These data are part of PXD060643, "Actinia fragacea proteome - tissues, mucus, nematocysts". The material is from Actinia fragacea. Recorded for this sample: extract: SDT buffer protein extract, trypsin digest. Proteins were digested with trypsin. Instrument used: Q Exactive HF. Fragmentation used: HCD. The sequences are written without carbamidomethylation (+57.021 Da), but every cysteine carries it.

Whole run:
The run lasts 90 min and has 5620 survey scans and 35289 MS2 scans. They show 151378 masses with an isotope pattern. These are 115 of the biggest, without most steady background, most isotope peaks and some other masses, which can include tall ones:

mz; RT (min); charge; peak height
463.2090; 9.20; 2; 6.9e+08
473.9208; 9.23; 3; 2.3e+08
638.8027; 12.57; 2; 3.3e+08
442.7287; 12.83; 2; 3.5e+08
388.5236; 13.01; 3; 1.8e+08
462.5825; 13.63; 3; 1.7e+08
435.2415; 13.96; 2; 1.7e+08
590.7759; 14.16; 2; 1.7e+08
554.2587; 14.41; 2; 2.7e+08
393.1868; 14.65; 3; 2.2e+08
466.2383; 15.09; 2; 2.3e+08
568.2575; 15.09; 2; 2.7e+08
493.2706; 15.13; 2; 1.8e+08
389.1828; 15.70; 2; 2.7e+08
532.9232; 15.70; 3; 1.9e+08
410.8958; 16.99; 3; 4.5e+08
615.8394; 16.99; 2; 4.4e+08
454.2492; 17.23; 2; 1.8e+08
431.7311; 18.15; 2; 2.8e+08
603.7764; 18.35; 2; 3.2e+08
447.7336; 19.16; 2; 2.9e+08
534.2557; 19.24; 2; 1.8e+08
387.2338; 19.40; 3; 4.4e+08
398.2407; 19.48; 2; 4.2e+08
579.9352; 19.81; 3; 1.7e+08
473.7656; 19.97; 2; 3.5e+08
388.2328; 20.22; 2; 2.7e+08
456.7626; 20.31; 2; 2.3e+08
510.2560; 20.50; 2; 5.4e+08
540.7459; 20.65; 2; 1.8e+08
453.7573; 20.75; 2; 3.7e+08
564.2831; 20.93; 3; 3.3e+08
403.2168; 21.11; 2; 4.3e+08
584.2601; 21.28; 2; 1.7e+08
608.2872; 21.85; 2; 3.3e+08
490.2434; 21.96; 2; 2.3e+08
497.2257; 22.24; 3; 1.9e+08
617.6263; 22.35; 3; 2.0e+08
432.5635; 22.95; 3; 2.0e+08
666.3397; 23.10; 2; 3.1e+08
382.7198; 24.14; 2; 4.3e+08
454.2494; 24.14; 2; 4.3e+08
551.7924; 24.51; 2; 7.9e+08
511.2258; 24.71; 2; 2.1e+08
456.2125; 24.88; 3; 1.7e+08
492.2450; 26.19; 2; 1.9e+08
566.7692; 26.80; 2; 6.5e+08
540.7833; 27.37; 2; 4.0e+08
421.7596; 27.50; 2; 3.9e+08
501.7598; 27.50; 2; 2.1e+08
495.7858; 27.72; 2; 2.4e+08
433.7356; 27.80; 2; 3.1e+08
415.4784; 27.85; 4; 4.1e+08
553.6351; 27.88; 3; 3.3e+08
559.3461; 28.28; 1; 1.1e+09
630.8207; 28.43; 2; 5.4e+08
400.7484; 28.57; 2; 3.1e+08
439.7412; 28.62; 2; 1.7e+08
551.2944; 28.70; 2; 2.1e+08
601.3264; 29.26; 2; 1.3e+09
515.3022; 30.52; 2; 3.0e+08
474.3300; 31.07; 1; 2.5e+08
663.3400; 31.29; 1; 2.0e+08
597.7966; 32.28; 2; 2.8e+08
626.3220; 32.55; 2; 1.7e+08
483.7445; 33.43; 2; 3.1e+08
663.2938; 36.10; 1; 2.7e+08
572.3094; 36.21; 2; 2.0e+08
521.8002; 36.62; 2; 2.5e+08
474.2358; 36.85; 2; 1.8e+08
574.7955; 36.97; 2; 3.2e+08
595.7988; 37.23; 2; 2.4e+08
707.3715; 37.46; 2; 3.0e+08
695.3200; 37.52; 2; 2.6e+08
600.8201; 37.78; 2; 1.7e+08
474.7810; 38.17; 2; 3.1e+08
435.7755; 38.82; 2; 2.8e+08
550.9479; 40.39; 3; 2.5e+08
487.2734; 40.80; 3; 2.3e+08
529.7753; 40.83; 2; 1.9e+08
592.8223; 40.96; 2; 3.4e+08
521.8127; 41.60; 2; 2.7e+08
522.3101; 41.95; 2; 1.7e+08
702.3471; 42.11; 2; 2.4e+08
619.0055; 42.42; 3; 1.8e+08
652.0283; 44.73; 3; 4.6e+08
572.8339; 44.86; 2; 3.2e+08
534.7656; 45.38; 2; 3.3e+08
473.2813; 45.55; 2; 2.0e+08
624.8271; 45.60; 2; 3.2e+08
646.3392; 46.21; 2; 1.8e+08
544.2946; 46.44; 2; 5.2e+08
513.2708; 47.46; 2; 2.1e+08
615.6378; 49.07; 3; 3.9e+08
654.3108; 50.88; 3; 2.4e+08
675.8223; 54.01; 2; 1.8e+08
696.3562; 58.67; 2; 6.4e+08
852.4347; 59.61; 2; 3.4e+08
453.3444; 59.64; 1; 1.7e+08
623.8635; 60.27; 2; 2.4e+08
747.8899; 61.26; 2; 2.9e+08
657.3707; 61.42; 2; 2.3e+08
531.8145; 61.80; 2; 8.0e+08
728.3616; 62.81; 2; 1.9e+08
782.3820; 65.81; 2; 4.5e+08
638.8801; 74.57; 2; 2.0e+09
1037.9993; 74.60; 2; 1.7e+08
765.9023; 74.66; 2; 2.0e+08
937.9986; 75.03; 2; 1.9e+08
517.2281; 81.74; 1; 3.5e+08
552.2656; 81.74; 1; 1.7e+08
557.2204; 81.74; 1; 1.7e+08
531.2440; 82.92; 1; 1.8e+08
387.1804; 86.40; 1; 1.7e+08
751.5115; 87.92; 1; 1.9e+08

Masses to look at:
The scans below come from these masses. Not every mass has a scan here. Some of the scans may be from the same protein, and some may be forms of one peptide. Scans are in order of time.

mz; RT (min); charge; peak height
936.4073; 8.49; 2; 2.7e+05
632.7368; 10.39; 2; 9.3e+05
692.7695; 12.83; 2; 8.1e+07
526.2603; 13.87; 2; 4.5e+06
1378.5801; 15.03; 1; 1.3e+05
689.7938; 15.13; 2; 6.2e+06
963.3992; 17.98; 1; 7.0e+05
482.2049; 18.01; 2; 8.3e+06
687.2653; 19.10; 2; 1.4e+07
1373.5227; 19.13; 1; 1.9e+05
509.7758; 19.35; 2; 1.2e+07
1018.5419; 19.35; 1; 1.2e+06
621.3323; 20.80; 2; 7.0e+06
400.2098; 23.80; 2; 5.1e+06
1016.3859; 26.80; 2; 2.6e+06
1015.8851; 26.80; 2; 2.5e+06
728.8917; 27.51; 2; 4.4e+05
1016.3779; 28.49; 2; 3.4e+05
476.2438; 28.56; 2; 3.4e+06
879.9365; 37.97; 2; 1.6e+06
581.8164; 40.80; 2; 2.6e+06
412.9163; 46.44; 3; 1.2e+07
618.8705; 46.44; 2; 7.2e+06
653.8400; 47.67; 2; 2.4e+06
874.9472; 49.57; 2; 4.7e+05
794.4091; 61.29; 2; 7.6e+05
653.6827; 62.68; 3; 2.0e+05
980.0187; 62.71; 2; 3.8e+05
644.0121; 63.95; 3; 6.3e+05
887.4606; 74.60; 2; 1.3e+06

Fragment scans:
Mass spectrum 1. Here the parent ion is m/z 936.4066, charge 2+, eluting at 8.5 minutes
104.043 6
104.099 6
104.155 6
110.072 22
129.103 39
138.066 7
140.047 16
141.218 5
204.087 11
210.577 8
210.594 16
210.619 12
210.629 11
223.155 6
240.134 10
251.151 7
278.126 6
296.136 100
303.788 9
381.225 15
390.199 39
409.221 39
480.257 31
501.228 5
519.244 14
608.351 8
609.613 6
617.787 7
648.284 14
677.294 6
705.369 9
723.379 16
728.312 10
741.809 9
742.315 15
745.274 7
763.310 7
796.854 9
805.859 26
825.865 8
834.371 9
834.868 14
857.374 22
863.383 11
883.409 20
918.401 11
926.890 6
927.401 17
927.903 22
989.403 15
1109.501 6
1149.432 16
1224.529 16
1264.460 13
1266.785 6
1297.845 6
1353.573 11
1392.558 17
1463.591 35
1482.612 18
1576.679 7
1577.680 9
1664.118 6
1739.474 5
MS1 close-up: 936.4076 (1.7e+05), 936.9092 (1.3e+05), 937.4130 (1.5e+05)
Ions assigned: none
Top candidate: no confident match

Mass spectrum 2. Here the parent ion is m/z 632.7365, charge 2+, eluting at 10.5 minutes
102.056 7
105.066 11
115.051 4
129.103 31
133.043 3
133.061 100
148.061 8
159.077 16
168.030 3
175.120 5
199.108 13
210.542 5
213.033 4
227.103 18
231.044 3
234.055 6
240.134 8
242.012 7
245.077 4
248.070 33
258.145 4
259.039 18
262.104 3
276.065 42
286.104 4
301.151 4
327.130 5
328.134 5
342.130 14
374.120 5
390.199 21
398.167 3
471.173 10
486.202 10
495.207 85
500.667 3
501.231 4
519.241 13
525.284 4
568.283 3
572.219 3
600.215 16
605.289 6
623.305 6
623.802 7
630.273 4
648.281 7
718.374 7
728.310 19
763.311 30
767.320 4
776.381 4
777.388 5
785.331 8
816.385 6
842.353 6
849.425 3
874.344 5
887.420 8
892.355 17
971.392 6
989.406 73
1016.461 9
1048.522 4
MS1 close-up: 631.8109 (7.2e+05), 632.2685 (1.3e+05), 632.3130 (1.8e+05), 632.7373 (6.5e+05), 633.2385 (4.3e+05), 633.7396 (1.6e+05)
Ions assigned: none
Top candidate: unassigned

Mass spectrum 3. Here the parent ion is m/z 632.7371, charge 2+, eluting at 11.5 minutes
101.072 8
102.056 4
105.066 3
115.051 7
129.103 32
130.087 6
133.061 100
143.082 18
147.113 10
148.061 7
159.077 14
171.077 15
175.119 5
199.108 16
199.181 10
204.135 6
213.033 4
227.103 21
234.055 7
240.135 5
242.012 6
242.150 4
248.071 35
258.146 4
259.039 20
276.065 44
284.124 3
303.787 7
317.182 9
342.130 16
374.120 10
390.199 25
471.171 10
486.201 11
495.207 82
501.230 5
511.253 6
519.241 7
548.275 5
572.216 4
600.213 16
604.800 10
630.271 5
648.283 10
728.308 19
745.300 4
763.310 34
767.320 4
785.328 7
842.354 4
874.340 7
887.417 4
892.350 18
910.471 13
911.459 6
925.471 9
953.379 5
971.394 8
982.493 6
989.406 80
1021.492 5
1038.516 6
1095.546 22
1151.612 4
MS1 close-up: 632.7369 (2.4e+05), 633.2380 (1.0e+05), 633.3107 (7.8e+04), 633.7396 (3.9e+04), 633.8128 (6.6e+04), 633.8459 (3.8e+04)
Ions assigned: none
Top candidate: no confident match

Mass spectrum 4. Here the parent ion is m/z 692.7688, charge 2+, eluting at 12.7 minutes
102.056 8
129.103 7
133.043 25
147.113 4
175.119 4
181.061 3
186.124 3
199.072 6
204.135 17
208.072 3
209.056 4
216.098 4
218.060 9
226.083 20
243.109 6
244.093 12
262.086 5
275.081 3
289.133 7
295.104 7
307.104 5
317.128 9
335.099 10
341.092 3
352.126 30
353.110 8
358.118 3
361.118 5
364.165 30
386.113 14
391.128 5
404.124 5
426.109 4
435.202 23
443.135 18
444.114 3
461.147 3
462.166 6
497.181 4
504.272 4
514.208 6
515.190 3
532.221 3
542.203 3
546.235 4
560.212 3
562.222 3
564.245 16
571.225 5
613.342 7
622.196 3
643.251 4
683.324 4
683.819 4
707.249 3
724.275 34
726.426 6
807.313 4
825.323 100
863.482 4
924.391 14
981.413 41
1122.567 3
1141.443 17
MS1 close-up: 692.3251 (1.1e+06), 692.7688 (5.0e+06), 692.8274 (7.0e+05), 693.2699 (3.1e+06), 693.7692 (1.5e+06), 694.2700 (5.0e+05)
Ions assigned: none
Top candidate: no confident match

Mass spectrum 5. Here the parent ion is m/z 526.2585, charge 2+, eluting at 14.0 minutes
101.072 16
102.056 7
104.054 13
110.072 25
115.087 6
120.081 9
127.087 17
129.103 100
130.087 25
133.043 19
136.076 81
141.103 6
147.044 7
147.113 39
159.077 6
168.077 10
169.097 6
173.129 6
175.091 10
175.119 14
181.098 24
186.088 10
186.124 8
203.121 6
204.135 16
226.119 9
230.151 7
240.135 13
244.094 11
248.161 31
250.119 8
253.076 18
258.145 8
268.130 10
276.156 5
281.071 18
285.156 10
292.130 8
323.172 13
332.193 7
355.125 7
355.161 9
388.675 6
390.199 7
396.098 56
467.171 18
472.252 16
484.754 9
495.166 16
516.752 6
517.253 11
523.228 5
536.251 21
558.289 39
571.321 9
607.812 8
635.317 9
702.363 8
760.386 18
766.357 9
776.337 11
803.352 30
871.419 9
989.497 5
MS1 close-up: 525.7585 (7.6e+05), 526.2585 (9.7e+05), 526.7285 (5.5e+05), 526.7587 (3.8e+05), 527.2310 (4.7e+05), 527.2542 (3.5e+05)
Ions assigned: Imm-Q at 101.072, Imm-E at 102.056, y1-18 at 129.103, y1-17 at 130.087, Imm-Y at 136.076, y1 at 147.113, y2-18 at 258.145, y2 at 276.156, b2 at 292.130, prec-18^2 at 517.253, y6 at 760.386, y7-17 at 871.419
Top candidate: YQDQLQEK [90%]
Protein: Plexin-A4-like (LOC116299887, A0A6P8IDP2, Actinia tenebrosa)

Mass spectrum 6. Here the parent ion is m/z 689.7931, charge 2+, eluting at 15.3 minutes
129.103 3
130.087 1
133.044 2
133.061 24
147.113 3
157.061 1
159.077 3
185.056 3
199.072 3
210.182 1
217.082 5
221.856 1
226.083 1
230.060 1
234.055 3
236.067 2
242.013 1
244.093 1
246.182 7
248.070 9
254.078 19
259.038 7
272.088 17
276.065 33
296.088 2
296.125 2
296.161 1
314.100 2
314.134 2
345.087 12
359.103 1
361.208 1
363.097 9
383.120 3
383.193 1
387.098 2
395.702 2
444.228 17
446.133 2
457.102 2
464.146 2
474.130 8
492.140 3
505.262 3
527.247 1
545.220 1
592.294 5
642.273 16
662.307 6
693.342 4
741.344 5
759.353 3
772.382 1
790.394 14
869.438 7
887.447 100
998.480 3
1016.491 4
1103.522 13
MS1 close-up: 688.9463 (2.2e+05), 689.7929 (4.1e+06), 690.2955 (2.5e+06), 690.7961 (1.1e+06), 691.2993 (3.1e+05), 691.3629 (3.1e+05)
Ions assigned: y1-18 at 129.103, y1-17 at 130.087, Imm-C(cam) at 133.044, y1 at 147.113, SE-18 internal at 199.072, SE internal at 217.082, y2 at 246.182, a2 at 248.070, b2 at 276.065, SEP-18 internal at 296.125, PPT internal at 296.161, SEP internal at 314.134, b3-18 at 345.087, y3 at 361.208, b3 at 363.097, PPTS internal at 383.193, y8^2 at 395.702, y9^2 at 444.228, a4 at 464.146, b4-18 at 474.130, b4 at 492.140, y5 at 505.262, PPTSGS internal at 527.247, PTSGSD internal at 545.220, y6 at 592.294, y7 at 693.342, y8-18 at 772.382, y8 at 790.394, y9-18 at 869.438, y9 at 887.447, y10-18 at 998.480, y10 at 1016.491, y11 at 1103.522
Top candidate: DCSEPPTSGSDVK [99%]
Protein: Cellular nucleic acid-binding protein-like (LOC116305876, A0A6P8IX35, Actinia tenebrosa)

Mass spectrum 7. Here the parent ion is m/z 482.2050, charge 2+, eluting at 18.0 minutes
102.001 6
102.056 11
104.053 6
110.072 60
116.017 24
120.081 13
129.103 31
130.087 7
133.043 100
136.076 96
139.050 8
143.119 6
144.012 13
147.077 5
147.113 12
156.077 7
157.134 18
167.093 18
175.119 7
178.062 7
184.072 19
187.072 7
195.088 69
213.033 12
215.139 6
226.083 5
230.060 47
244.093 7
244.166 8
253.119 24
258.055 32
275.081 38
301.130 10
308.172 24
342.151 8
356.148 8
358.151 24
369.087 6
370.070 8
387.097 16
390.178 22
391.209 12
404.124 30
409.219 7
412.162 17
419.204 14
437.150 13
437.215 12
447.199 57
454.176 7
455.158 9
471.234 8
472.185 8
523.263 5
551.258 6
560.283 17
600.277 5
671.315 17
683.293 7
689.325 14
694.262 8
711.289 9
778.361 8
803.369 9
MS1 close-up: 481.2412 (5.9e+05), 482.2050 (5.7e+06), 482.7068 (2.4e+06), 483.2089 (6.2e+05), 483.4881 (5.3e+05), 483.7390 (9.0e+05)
Ions assigned: Imm-E at 102.056, Imm-H at 110.072, a1 at 133.043, Imm-Y at 136.076, GH-28 internal at 167.093, GH internal at 195.088, NE-18 internal at 226.083, NE internal at 244.093, y2 at 253.119, b2-17 at 258.055, b2 at 275.081, HY internal at 301.130, IGH internal at 308.172, b6^2 at 356.148, GHY internal at 358.151, b3-17 at 387.097, y3 at 390.178, b3 at 404.124, EIGH internal at 437.215, y4 at 447.199, IGHY internal at 471.234, y5 at 560.283, y6-18 at 671.315, a6 at 683.293, y6 at 689.325, b6-17 at 694.262, b6 at 711.289, y7 at 803.369
Top candidate: CNEIGHYA [99%]
Protein: Cellular nucleic acid-binding protein-like (LOC116305876, A0A6P8IX35, Actinia tenebrosa)

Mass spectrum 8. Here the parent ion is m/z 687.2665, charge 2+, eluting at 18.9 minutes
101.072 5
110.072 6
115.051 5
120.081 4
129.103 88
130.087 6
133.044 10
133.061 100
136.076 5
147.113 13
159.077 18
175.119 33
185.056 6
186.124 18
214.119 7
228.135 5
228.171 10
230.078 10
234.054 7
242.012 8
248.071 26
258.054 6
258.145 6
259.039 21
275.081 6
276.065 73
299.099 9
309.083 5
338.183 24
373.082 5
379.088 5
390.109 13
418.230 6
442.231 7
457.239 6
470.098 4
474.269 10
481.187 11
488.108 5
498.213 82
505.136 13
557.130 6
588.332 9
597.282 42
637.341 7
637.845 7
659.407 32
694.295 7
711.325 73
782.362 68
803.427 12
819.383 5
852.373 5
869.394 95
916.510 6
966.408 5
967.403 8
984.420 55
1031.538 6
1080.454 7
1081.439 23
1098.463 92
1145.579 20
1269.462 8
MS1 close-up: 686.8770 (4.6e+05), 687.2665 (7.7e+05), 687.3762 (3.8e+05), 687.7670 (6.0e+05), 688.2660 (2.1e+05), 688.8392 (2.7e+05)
Ions assigned: Imm-C(cam) at 133.044, Imm-Y at 136.076, SA internal at 159.077, y1 at 175.119, NV-28 internal at 186.124, NV internal at 214.119, ND internal at 230.078, a2 at 248.071, b2-18 at 258.054, CN internal at 275.081, b2 at 276.065, y2 at 338.183, b3-17 at 373.082, b3 at 390.109, y3-17 at 481.187, b4-17 at 488.108, y3 at 498.213, b4 at 505.136, y4 at 597.282, y5-17 at 694.295, y5 at 711.325, y6 at 782.362, y7-17 at 852.373, y7 at 869.394, y8-18 at 966.408, y8-17 at 967.403, y8 at 984.420, y9-18 at 1080.454, y9-17 at 1081.439, y9 at 1098.463
Top candidate: DCNDSANVCYR [99%]
Protein: Cellular nucleic acid-binding protein-like (LOC116305876, A0A6P8IX35, Actinia tenebrosa)

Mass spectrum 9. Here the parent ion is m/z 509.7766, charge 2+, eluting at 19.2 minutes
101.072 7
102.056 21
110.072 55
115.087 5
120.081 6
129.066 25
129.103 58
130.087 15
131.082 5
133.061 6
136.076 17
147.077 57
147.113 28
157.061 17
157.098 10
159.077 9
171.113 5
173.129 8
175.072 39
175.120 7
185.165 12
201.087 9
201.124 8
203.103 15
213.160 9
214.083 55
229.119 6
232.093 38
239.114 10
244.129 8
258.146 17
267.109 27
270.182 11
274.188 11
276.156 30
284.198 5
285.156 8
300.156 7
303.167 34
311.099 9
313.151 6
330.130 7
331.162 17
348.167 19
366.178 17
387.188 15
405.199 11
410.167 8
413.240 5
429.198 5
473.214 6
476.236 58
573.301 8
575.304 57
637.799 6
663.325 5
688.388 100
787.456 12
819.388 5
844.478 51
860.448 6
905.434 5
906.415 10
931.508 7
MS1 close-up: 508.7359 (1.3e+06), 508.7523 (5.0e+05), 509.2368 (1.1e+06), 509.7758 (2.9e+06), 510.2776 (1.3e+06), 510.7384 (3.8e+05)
Ions assigned: Imm-E at 102.056, y1-18 at 129.103, y1-17 at 130.087, a2 at 147.077, y1 at 147.113, b2-18 at 157.061, GV internal at 157.098, VA internal at 171.113, b2 at 175.072, VL-28 internal at 185.165, AE internal at 201.087, VL internal at 213.160, b3-18 at 214.083, b3 at 232.093, SGV internal at 244.129, y2-18 at 258.146, GVL internal at 270.182, y2 at 276.156, LVA internal at 284.198, VAE internal at 300.156, a4 at 303.167, b4-18 at 313.151, AEE internal at 330.130, b4 at 331.162, y3-18 at 387.188, y3 at 405.199, LVAE internal at 413.240, VAEE internal at 429.198, y4 at 476.236, y5 at 575.304, y6 at 688.388, y7 at 787.456, y8 at 844.478, y9 at 931.508
Top candidate: SSGVLVAEEK [99%]
Protein: Prefoldin subunit 2-like (LOC116291825, A0A6P8HEP8, Actinia tenebrosa)

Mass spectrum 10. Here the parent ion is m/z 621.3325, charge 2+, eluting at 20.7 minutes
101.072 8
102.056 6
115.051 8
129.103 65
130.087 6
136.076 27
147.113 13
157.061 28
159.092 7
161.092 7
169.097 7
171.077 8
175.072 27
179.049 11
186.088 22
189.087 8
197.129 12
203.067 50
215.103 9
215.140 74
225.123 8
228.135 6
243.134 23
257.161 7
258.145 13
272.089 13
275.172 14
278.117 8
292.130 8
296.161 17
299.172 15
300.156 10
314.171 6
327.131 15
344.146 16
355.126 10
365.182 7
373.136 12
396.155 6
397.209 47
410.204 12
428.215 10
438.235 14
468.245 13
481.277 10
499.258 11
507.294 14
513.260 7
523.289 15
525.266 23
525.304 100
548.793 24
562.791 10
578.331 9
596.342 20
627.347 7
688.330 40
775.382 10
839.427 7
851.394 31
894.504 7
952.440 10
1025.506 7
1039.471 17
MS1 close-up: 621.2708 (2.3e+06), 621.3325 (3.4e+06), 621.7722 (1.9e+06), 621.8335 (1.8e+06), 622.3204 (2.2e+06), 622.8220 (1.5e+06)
Ions assigned: none
Top candidate: no confident match

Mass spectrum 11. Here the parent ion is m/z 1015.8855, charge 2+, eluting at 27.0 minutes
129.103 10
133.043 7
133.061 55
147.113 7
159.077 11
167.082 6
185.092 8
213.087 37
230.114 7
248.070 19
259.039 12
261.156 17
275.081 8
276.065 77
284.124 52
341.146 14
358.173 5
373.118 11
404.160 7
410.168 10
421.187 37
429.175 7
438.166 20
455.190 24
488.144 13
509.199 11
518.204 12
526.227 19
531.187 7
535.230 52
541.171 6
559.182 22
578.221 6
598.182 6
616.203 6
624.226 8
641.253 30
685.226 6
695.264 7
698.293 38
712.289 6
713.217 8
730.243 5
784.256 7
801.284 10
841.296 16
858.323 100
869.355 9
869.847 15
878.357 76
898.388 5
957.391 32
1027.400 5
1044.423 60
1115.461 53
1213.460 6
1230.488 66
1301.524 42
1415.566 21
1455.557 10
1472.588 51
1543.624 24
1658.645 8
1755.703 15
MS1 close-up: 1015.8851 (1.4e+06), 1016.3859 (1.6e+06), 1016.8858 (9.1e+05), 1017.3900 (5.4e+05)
Ions assigned: y1-18 at 129.103, Imm-C(cam) at 133.043, y1 at 147.113, AS internal at 159.077, PD-28 internal at 185.092, PD internal at 213.087, a2 at 248.070, y2 at 261.156, NC internal at 275.081, b2 at 276.065, PDA internal at 284.124, PDAG internal at 341.146, b3 at 373.118, y3-17 at 404.160, y3 at 421.187, PDAGN internal at 455.190, b4 at 488.144, y4-17 at 518.204, PDAGNA internal at 526.227, a5 at 531.187, y4 at 535.230, b5-18 at 541.171, b5 at 559.182, b6 at 616.203, y5 at 698.293, b7-17 at 713.217, b7 at 730.243, b8-17 at 784.256, b8 at 801.284, y6-17 at 841.296, y6 at 858.323, y16-18^2 at 869.355, y16-17^2 at 869.847, y16^2 at 878.357, y7 at 957.391, y8-17 at 1027.400, y8 at 1044.423, y9 at 1115.461, y10-17 at 1213.460, y10 at 1230.488, y11 at 1301.524, y12 at 1415.566, y13-17 at 1455.557, y13 at 1472.588, y14 at 1543.624, y15 at 1658.645, y16 at 1755.703
Top candidate: DCPDAGNADASVCYNCNK [99%]
Protein: Cellular nucleic acid-binding protein-like (LOC116305876, A0A6P8IX35, Actinia tenebrosa)

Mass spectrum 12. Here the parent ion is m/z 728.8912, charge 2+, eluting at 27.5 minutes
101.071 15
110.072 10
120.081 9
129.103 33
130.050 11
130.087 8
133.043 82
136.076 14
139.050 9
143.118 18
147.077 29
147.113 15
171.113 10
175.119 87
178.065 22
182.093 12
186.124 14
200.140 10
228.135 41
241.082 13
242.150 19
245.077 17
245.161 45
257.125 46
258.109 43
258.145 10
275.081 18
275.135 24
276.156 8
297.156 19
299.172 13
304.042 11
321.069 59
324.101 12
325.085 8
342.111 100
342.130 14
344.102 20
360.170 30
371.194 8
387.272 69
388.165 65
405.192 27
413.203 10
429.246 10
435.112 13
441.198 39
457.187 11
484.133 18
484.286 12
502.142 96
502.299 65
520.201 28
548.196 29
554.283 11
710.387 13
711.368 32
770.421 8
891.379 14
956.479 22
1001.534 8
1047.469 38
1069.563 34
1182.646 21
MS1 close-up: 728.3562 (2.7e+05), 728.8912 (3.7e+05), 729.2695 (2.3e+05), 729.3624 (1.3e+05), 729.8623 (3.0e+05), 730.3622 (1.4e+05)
Ions assigned: Imm-Q at 101.071, y1-17 at 130.050, y1 at 147.077, b2 at 186.124, y2-18 at 257.125, y2-17 at 258.109, y2 at 275.135, y3-17 at 371.194, b5 at 484.286, b9 at 956.479, b10 at 1069.563, b11 at 1182.646
Top candidate: GKGQLSQEQIIQQ [90%]
Protein: Prefoldin subunit 2-like (LOC116291825, A0A6P8HEP8, Actinia tenebrosa)

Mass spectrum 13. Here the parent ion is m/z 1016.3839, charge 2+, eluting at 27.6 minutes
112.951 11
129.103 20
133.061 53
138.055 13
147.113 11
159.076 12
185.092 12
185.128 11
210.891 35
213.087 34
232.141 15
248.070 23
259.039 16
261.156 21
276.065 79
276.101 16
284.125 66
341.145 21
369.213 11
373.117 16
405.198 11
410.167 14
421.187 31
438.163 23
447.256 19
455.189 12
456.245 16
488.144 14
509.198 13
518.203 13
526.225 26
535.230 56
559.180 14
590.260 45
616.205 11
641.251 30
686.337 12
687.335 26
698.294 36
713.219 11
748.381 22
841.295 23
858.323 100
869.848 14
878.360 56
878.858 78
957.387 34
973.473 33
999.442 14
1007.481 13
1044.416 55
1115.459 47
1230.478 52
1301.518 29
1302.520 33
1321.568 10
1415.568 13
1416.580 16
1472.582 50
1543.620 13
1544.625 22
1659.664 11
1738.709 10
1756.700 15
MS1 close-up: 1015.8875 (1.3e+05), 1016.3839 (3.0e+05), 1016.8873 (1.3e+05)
Ions assigned: y1-18 at 129.103, y1 at 147.113, AS internal at 159.076, PD-28 internal at 185.092, PD internal at 213.087, a2 at 248.070, y2 at 261.156, b2 at 276.065, PDA internal at 284.125, PDAG internal at 341.145, b3 at 373.117, y3 at 421.187, PDAGN internal at 455.189, b4 at 488.144, y4-17 at 518.203, PDAGNA internal at 526.225, y4 at 535.230, b5 at 559.180, b6 at 616.205, y5 at 698.294, b7-17 at 713.219, y6-17 at 841.295, y6 at 858.323, y16-17^2 at 869.848, y16^2 at 878.360, y16^2 isotope at 878.858, y7 at 957.387, y8 at 1044.416, y9 at 1115.459, y10 at 1230.478, y11 at 1301.518, y11 isotope at 1302.520, y12 at 1415.568, y12 isotope at 1416.580, y13 at 1472.582, y14 at 1543.620, y14 isotope at 1544.625
Top candidate: DCPDAGNADASVCYNCNK selected as M+1 [90%]
Protein: Cellular nucleic acid-binding protein-like (LOC116305876, A0A6P8IX35, Actinia tenebrosa)

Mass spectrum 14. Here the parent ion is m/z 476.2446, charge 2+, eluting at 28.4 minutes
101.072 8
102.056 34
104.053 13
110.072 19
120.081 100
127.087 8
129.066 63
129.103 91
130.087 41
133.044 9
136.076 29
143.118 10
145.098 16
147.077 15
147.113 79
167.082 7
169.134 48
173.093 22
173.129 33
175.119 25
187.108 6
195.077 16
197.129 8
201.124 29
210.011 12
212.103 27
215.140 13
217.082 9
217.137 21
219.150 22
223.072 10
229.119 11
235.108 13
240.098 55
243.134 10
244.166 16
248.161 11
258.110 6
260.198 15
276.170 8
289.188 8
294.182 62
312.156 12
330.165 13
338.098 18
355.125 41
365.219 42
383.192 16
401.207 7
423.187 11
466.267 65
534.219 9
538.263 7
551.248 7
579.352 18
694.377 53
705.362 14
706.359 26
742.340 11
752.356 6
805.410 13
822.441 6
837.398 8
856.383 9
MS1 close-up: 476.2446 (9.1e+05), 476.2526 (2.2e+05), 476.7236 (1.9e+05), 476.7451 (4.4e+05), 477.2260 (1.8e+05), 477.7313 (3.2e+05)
Ions assigned: Imm-Q at 101.072, a1 at 102.056, Imm-F at 120.081, y1-18 at 129.103, y1-17 at 130.087, TA-28 internal at 145.098, y1 at 147.113, TA internal at 173.093, LT-18 internal at 197.129, DL-28 internal at 201.124, LT internal at 215.140, DL internal at 229.119, b2-18 at 240.098, b2 at 258.110, y2-18 at 276.170, y2 at 294.182, DLT-18 internal at 312.156, DLT internal at 330.165, b3-18 at 355.125, y3 at 365.219, DLTA internal at 401.207, y4 at 466.267, y5 at 579.352, y6 at 694.377, y7-17 at 805.410, y7 at 822.441
Top candidate: EQDLTAFK [99%]
Protein: Prefoldin subunit 2-like (LOC116291825, A0A6P8HEP8, Actinia tenebrosa)

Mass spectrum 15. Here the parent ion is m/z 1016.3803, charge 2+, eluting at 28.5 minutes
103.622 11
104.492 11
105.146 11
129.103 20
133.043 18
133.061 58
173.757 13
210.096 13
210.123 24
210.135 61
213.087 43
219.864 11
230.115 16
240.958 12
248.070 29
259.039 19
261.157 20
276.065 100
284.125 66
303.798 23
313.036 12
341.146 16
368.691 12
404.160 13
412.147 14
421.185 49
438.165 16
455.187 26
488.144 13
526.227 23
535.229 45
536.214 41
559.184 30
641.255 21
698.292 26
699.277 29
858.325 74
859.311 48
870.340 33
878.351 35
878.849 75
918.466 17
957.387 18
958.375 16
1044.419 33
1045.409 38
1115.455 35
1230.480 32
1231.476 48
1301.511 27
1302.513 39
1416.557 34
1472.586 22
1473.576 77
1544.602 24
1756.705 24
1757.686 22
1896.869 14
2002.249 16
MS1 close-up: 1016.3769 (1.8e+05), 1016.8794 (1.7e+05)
Relative to scan 11, this peptide measures about 0.99 Da heavier. Recurring here: that scan's y4, y5, y6, y7, y8, y9, y10 and y11. Moved by the same mass, divided by the ion's charge: scan 11's y12 to 1416.557, y13 to 1473.576, y14 to 1544.602, y16 to 1756.705, y16^2 to 878.849.
Ions assigned: y1-18 at 129.103, Imm-C(cam) at 133.043, PD internal at 213.087, a2 at 248.070, y2 at 261.157, b2 at 276.065, PDA internal at 284.125, PDAG internal at 341.146, y3-17 at 404.160, y3 at 421.185, b4 at 488.144, y4 at 535.229, b5 at 559.184, y5 at 698.292, y6 at 858.325, y16-17^2 at 870.340, y16^2 at 878.849, y7 at 957.387, y8 at 1044.419, y9 at 1115.455, y10 at 1230.480, y10 isotope at 1231.476, y11 at 1301.511, y11 isotope at 1302.513, y12 at 1416.557, y13 at 1473.576, y14 at 1544.602, y16 at 1756.705
Top candidate: DCPDAGN[Deamidated]ADASVCYNCNK [55%]; alternatively DCPDAGNADASVCYN[Deamidated]CNK [30%]; alternatively something unlisted [15%]
The peaks do not settle the modification site.
Protein: Cellular nucleic acid-binding protein-like (LOC116305876, A0A6P8IX35, Actinia tenebrosa)

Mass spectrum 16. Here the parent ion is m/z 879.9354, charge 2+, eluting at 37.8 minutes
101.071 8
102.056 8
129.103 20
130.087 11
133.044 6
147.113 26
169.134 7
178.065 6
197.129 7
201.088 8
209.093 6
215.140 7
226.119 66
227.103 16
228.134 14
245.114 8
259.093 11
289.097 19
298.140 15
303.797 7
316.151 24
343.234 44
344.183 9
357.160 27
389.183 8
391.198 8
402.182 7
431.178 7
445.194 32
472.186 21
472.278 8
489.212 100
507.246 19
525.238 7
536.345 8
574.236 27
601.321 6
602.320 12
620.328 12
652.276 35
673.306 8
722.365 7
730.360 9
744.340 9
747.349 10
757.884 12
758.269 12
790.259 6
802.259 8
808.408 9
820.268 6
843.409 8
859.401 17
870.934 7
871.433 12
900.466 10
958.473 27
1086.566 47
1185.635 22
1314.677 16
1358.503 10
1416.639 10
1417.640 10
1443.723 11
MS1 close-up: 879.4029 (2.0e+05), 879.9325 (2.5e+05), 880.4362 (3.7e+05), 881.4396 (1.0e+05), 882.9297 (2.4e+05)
Ions assigned: Imm-E at 102.056, y1-18 at 129.103, y1-17 at 130.087, y1 at 147.113, PV-28 internal at 169.134, PV internal at 197.129, AE internal at 201.088, b2-18 at 227.103, b2 at 245.114, EE internal at 259.093, b3-18 at 298.140, b3 at 316.151, y3 at 343.234, TAEE internal at 431.178, b4 at 445.194, y4 at 472.278, b5 at 574.236, y5 at 601.321, b6 at 673.306, y12^2 at 722.365, y6 at 730.360, y13^2 at 757.884, y14^2 at 808.408, y7 at 859.401, prec-18^2 at 870.934, prec-18^2 isotope at 871.433, b8 at 900.466, y8 at 958.473, y9 at 1086.566, y10 at 1185.635, y11 at 1314.677, b12 at 1416.639, b12 isotope at 1417.640, y12 at 1443.723
Top candidate: [Acetyl]-TTAEEVKVEEEEPVK [99%]
Protein: Y-box-binding protein 1-like (LOC116302651, A0A6P8IMT1, Actinia tenebrosa)

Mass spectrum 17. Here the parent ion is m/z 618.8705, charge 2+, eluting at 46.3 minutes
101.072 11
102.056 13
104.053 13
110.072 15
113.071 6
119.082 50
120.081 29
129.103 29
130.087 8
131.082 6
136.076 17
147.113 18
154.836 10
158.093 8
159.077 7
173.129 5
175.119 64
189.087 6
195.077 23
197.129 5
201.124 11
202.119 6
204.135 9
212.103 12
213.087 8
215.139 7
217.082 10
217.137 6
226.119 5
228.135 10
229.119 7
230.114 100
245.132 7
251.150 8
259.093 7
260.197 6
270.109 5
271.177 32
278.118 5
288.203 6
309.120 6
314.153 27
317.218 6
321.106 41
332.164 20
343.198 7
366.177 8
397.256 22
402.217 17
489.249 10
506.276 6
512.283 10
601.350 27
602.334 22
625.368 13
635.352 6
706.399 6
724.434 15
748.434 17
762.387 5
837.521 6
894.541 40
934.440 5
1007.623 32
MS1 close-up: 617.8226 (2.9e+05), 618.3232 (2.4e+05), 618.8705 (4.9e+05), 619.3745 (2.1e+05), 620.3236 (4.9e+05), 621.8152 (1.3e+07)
Ions assigned: Imm-Q at 101.072, Imm-H at 110.072, y1-18 at 129.103, y1-17 at 130.087, y1 at 147.113, a2 at 202.119, b2-18 at 212.103, b2-17 at 213.087, b2 at 230.114, y2 at 260.197, b3 at 343.198, LDH internal at 366.177, y3 at 397.256, y4 at 512.283, y5 at 625.368, y6 at 724.434, y7 at 837.521, y8 at 894.541, y9 at 1007.623
Top candidate: TQIGLVLDHLK [99%]
Protein: Prefoldin subunit 2-like (LOC116291825, A0A6P8HEP8, Actinia tenebrosa)

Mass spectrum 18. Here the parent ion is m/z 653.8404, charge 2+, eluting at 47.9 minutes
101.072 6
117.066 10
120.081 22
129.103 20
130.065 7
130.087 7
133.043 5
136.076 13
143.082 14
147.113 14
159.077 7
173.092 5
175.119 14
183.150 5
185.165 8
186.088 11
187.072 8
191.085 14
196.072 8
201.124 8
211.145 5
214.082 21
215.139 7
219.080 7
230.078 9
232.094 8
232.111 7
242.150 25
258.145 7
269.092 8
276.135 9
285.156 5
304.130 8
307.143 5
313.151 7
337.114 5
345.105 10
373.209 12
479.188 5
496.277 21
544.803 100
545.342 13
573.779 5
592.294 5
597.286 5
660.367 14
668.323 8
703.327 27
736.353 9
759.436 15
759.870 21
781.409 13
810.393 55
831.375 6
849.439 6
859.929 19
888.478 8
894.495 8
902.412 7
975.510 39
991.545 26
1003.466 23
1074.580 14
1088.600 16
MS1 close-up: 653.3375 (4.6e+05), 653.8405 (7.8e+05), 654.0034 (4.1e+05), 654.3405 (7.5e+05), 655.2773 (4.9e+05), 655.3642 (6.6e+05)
Ions assigned: y1-18 at 129.103, y1-17 at 130.087, Imm-Y at 136.076, y1 at 147.113, a2 at 191.085, b2 at 219.080, LAG internal at 242.150, y9^2 at 496.277, y10^2 at 544.803, y5 at 597.286, y6 at 668.323, y7 at 781.409, y8 at 894.495, y9 at 991.545, y10 at 1088.600
Top candidate: SMPPLLAGETYK [99%]
Protein: Plexin-A4-like (LOC116299887, A0A6P8IDP2, Actinia tenebrosa)

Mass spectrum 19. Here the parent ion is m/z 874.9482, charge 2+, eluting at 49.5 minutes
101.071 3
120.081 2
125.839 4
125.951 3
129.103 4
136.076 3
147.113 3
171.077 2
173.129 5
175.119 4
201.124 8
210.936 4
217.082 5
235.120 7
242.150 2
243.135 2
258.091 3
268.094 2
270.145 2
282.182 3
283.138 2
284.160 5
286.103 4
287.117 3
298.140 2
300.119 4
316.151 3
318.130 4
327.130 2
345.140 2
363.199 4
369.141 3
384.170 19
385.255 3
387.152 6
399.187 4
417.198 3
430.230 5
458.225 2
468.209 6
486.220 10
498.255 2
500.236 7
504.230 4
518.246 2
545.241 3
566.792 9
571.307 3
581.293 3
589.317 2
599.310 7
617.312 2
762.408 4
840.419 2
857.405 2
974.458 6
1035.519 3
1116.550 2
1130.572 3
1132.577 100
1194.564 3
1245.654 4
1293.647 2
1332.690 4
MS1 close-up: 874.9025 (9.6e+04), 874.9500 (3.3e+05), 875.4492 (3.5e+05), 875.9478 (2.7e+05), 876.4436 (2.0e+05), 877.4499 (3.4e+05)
Ions assigned: Imm-Q at 101.071, a2 at 173.129, y1 at 175.119, b2 at 201.124, TD internal at 217.082, PC internal at 258.091, b3-18 at 298.140, TDT-18 internal at 300.119, b3 at 316.151, TDT internal at 318.130, y3 at 363.199, b4-18 at 399.187, b4 at 417.198, b5-18 at 486.220, b5 at 504.230, y10^2 at 566.792, a6 at 589.317, b6-18 at 599.310, b6 at 617.312, y7 at 762.408, y9 at 1035.519, y10 at 1132.577, y11 at 1245.654, y12 at 1332.690
Top candidate: VTDTSIPCITQAVSTR [99%]
Protein: Plexin-A4-like (LOC116299887, A0A6P8IDP2, Actinia tenebrosa)

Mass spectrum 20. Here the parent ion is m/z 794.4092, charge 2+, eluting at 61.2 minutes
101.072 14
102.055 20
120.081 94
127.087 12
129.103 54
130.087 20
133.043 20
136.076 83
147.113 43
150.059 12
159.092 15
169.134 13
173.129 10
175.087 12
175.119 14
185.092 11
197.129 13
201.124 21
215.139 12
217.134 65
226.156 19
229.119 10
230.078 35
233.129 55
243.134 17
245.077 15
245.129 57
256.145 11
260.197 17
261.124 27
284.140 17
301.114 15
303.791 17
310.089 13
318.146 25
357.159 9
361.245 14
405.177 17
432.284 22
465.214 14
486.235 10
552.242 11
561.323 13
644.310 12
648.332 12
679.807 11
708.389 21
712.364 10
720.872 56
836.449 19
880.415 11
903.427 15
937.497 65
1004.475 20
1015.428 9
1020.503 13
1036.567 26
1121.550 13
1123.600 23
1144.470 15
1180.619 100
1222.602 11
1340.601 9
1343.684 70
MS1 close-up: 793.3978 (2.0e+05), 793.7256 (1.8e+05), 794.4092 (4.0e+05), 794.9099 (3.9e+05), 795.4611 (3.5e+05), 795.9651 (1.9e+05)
Ions assigned: none
Top candidate: none found

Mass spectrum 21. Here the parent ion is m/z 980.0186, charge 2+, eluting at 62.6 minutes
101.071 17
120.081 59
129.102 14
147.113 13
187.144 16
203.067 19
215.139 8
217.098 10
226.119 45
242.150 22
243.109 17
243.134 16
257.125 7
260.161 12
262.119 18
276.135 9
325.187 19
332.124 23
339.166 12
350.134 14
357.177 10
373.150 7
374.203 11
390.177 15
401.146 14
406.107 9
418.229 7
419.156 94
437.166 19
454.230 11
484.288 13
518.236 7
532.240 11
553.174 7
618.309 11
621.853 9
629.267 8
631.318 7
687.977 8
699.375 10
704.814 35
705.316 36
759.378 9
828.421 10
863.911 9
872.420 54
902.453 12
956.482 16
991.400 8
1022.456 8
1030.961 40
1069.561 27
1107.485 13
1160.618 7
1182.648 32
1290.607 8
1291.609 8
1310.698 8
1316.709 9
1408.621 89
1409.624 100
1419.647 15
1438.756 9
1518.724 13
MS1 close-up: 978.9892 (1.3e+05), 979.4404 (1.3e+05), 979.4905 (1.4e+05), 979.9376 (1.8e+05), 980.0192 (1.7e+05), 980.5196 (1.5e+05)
Compared with scan 12, this peptide measures about 502.25 Da heavier. Recurring here: scan 12's b5, b9, b10 and b11.
Ions assigned: Imm-Q at 101.071, Imm-F at 120.081, b3-17 at 226.119, y2-18 at 242.150, y2-17 at 243.134, y2 at 260.161, y3-17 at 357.177, y3 at 374.203, QFN internal at 390.177, b5 at 484.288, QQFN internal at 518.236, b7 at 699.375, b8 at 828.421, b9 at 956.482, b10 at 1069.561, b11 at 1182.648, b12 at 1310.698, b13 at 1438.756
Top candidate: GKGQLSQEQIIQQFNQL [99%]
Protein: Prefoldin subunit 2-like (LOC116291825, A0A6P8HEP8, Actinia tenebrosa)

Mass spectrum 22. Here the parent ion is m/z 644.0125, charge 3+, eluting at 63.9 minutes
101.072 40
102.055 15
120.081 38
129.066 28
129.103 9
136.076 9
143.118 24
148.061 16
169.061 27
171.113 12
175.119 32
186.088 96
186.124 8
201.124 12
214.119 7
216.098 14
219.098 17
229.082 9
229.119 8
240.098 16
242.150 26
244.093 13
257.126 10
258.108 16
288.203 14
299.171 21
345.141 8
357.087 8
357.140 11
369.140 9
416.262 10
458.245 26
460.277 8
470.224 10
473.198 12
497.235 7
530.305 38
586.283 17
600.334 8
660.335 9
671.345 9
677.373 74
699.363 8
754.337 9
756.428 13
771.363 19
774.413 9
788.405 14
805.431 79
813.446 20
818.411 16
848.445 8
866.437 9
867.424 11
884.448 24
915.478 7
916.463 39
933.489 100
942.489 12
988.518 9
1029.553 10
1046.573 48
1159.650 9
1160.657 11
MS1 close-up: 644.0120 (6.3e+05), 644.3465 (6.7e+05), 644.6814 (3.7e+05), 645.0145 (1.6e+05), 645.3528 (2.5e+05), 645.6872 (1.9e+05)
Ions assigned: Imm-Q at 101.072, Imm-E at 102.055, Imm-F at 120.081, b2-17 at 169.061, y1 at 175.119, b2 at 186.088, LS internal at 201.124, SQ internal at 216.098, QE-18 internal at 240.098, QL internal at 242.150, QQ internal at 257.126, QE internal at 258.108, y2 at 288.203, b3 at 299.171, SQE internal at 345.141, y3 at 416.262, SQEQ internal at 473.198, b5-17 at 497.235, y4 at 530.305, y5 at 677.373, b7-17 at 754.337, b7 at 771.363, y6-17 at 788.405, y6 at 805.431, b8-18 at 866.437, b8-17 at 867.424, b8 at 884.448, y7-17 at 916.463, y7 at 933.489, y8-17 at 1029.553, y8 at 1046.573, y9 at 1159.650, y9 isotope at 1160.657
Top candidate: GQLSQEQIIQQFNQLR [99%]
Protein: Prefoldin subunit 2-like (LOC116291825, A0A6P8HEP8, Actinia tenebrosa)

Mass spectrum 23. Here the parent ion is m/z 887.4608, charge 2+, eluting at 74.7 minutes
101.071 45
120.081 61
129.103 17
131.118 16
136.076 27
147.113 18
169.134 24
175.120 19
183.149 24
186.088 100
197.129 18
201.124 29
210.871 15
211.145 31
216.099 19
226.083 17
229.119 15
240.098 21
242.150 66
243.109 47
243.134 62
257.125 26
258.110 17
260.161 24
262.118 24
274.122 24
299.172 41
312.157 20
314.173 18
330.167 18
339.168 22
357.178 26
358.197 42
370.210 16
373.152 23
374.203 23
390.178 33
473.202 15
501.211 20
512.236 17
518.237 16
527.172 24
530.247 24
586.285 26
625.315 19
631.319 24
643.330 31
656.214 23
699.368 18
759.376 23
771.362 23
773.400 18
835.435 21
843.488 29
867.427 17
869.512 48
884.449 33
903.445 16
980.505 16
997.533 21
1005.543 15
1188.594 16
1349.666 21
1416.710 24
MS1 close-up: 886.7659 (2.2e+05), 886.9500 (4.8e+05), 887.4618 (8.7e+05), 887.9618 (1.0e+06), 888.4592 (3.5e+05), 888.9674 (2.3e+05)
Against scan 22, the neutral mass is about 156.11 Da lighter. The peaks in common include that scan's b2, b3, b7 and b8. Shifted by that mass: that scan's y3 to 260.161 (y2 here), y4 to 374.203 (y3 here).
Ions assigned: Imm-Q at 101.071, Imm-F at 120.081, b2 at 186.088, y2-18 at 242.150, y2-17 at 243.134, y2 at 260.161, b3 at 299.172, y3-17 at 357.178, IQQ internal at 370.210, y3 at 374.203, QFN internal at 390.178, SQEQ internal at 473.202, QQFN internal at 518.237, b7 at 771.362, b8-17 at 867.427, b8 at 884.449, b9-17 at 980.505, b9 at 997.533
Top candidate: GQLSQEQIIQQFNQL [99%]
Protein: Prefoldin subunit 2-like (LOC116291825, A0A6P8HEP8, Actinia tenebrosa)

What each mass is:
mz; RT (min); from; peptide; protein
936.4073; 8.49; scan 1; unknown; -
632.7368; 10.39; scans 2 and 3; unknown; -
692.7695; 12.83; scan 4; unknown; -
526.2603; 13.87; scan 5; YQDQLQEK; Plexin-A4-like (A0A6P8IDP2)
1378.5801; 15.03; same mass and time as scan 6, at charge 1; DCSEPPTSGSDVK; Cellular nucleic acid-binding protein-like (A0A6P8IX35)
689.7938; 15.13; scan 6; DCSEPPTSGSDVK; Cellular nucleic acid-binding protein-like (A0A6P8IX35)
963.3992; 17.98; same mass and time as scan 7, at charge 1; CNEIGHYA; Cellular nucleic acid-binding protein-like (A0A6P8IX35)
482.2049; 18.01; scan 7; CNEIGHYA; Cellular nucleic acid-binding protein-like (A0A6P8IX35)
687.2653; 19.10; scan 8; DCNDSANVCYR; Cellular nucleic acid-binding protein-like (A0A6P8IX35)
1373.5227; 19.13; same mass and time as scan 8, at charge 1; DCNDSANVCYR; Cellular nucleic acid-binding protein-like (A0A6P8IX35)
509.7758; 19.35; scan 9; SSGVLVAEEK; Prefoldin subunit 2-like (A0A6P8HEP8)
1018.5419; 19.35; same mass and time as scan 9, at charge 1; SSGVLVAEEK; Prefoldin subunit 2-like (A0A6P8HEP8)
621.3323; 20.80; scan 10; unknown; -
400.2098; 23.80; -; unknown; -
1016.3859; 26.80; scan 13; DCPDAGNADASVCYNCNK selected as M+1; Cellular nucleic acid-binding protein-like (A0A6P8IX35)
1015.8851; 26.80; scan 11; DCPDAGNADASVCYNCNK; Cellular nucleic acid-binding protein-like (A0A6P8IX35)
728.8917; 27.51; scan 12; GKGQLSQEQIIQQ; Prefoldin subunit 2-like (A0A6P8HEP8)
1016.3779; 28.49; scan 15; DCPDAGN[Deamidated]ADASVCYNCNK (site uncertain); Cellular nucleic acid-binding protein-like (A0A6P8IX35)
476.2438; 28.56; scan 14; EQDLTAFK; Prefoldin subunit 2-like (A0A6P8HEP8)
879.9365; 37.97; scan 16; [Acetyl]-TTAEEVKVEEEEPVK; Y-box-binding protein 1-like (A0A6P8IMT1)
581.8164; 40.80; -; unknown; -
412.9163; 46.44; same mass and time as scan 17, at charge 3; TQIGLVLDHLK; Prefoldin subunit 2-like (A0A6P8HEP8)
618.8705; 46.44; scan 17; TQIGLVLDHLK; Prefoldin subunit 2-like (A0A6P8HEP8)
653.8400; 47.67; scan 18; SMPPLLAGETYK; Plexin-A4-like (A0A6P8IDP2)
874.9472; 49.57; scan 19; VTDTSIPCITQAVSTR; Plexin-A4-like (A0A6P8IDP2)
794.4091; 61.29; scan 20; unknown; -
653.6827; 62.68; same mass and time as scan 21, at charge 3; GKGQLSQEQIIQQFNQL; Prefoldin subunit 2-like (A0A6P8HEP8)
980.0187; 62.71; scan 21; GKGQLSQEQIIQQFNQL; Prefoldin subunit 2-like (A0A6P8HEP8)
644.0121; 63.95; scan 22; GQLSQEQIIQQFNQLR; Prefoldin subunit 2-like (A0A6P8HEP8)
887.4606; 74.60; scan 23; GQLSQEQIIQQFNQL; Prefoldin subunit 2-like (A0A6P8HEP8)

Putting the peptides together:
- Scans 5, 18 and 19: 3 peptides of Plexin-A4-like (LOC116299887, A0A6P8IDP2, Actinia tenebrosa). These scans cover residues 563-574, 976-991 and 1837-1844 of its 1866 residues.
- Scans 6, 7, 8, 11, 13 and 15: 4 peptides of Cellular nucleic acid-binding protein-like (LOC116305876, A0A6P8IX35, Actinia tenebrosa). These scans cover residues 74-91, 150-160, 170-182 and 186-193 of its 224 residues.
- Scans 9, 12, 14, 17, 21, 22 and 23: 7 peptides of Prefoldin subunit 2-like (LOC116291825, A0A6P8HEP8, Actinia tenebrosa). These scans cover residues 12-29, 90-100, 107-114 and 140-149 of its 151 residues.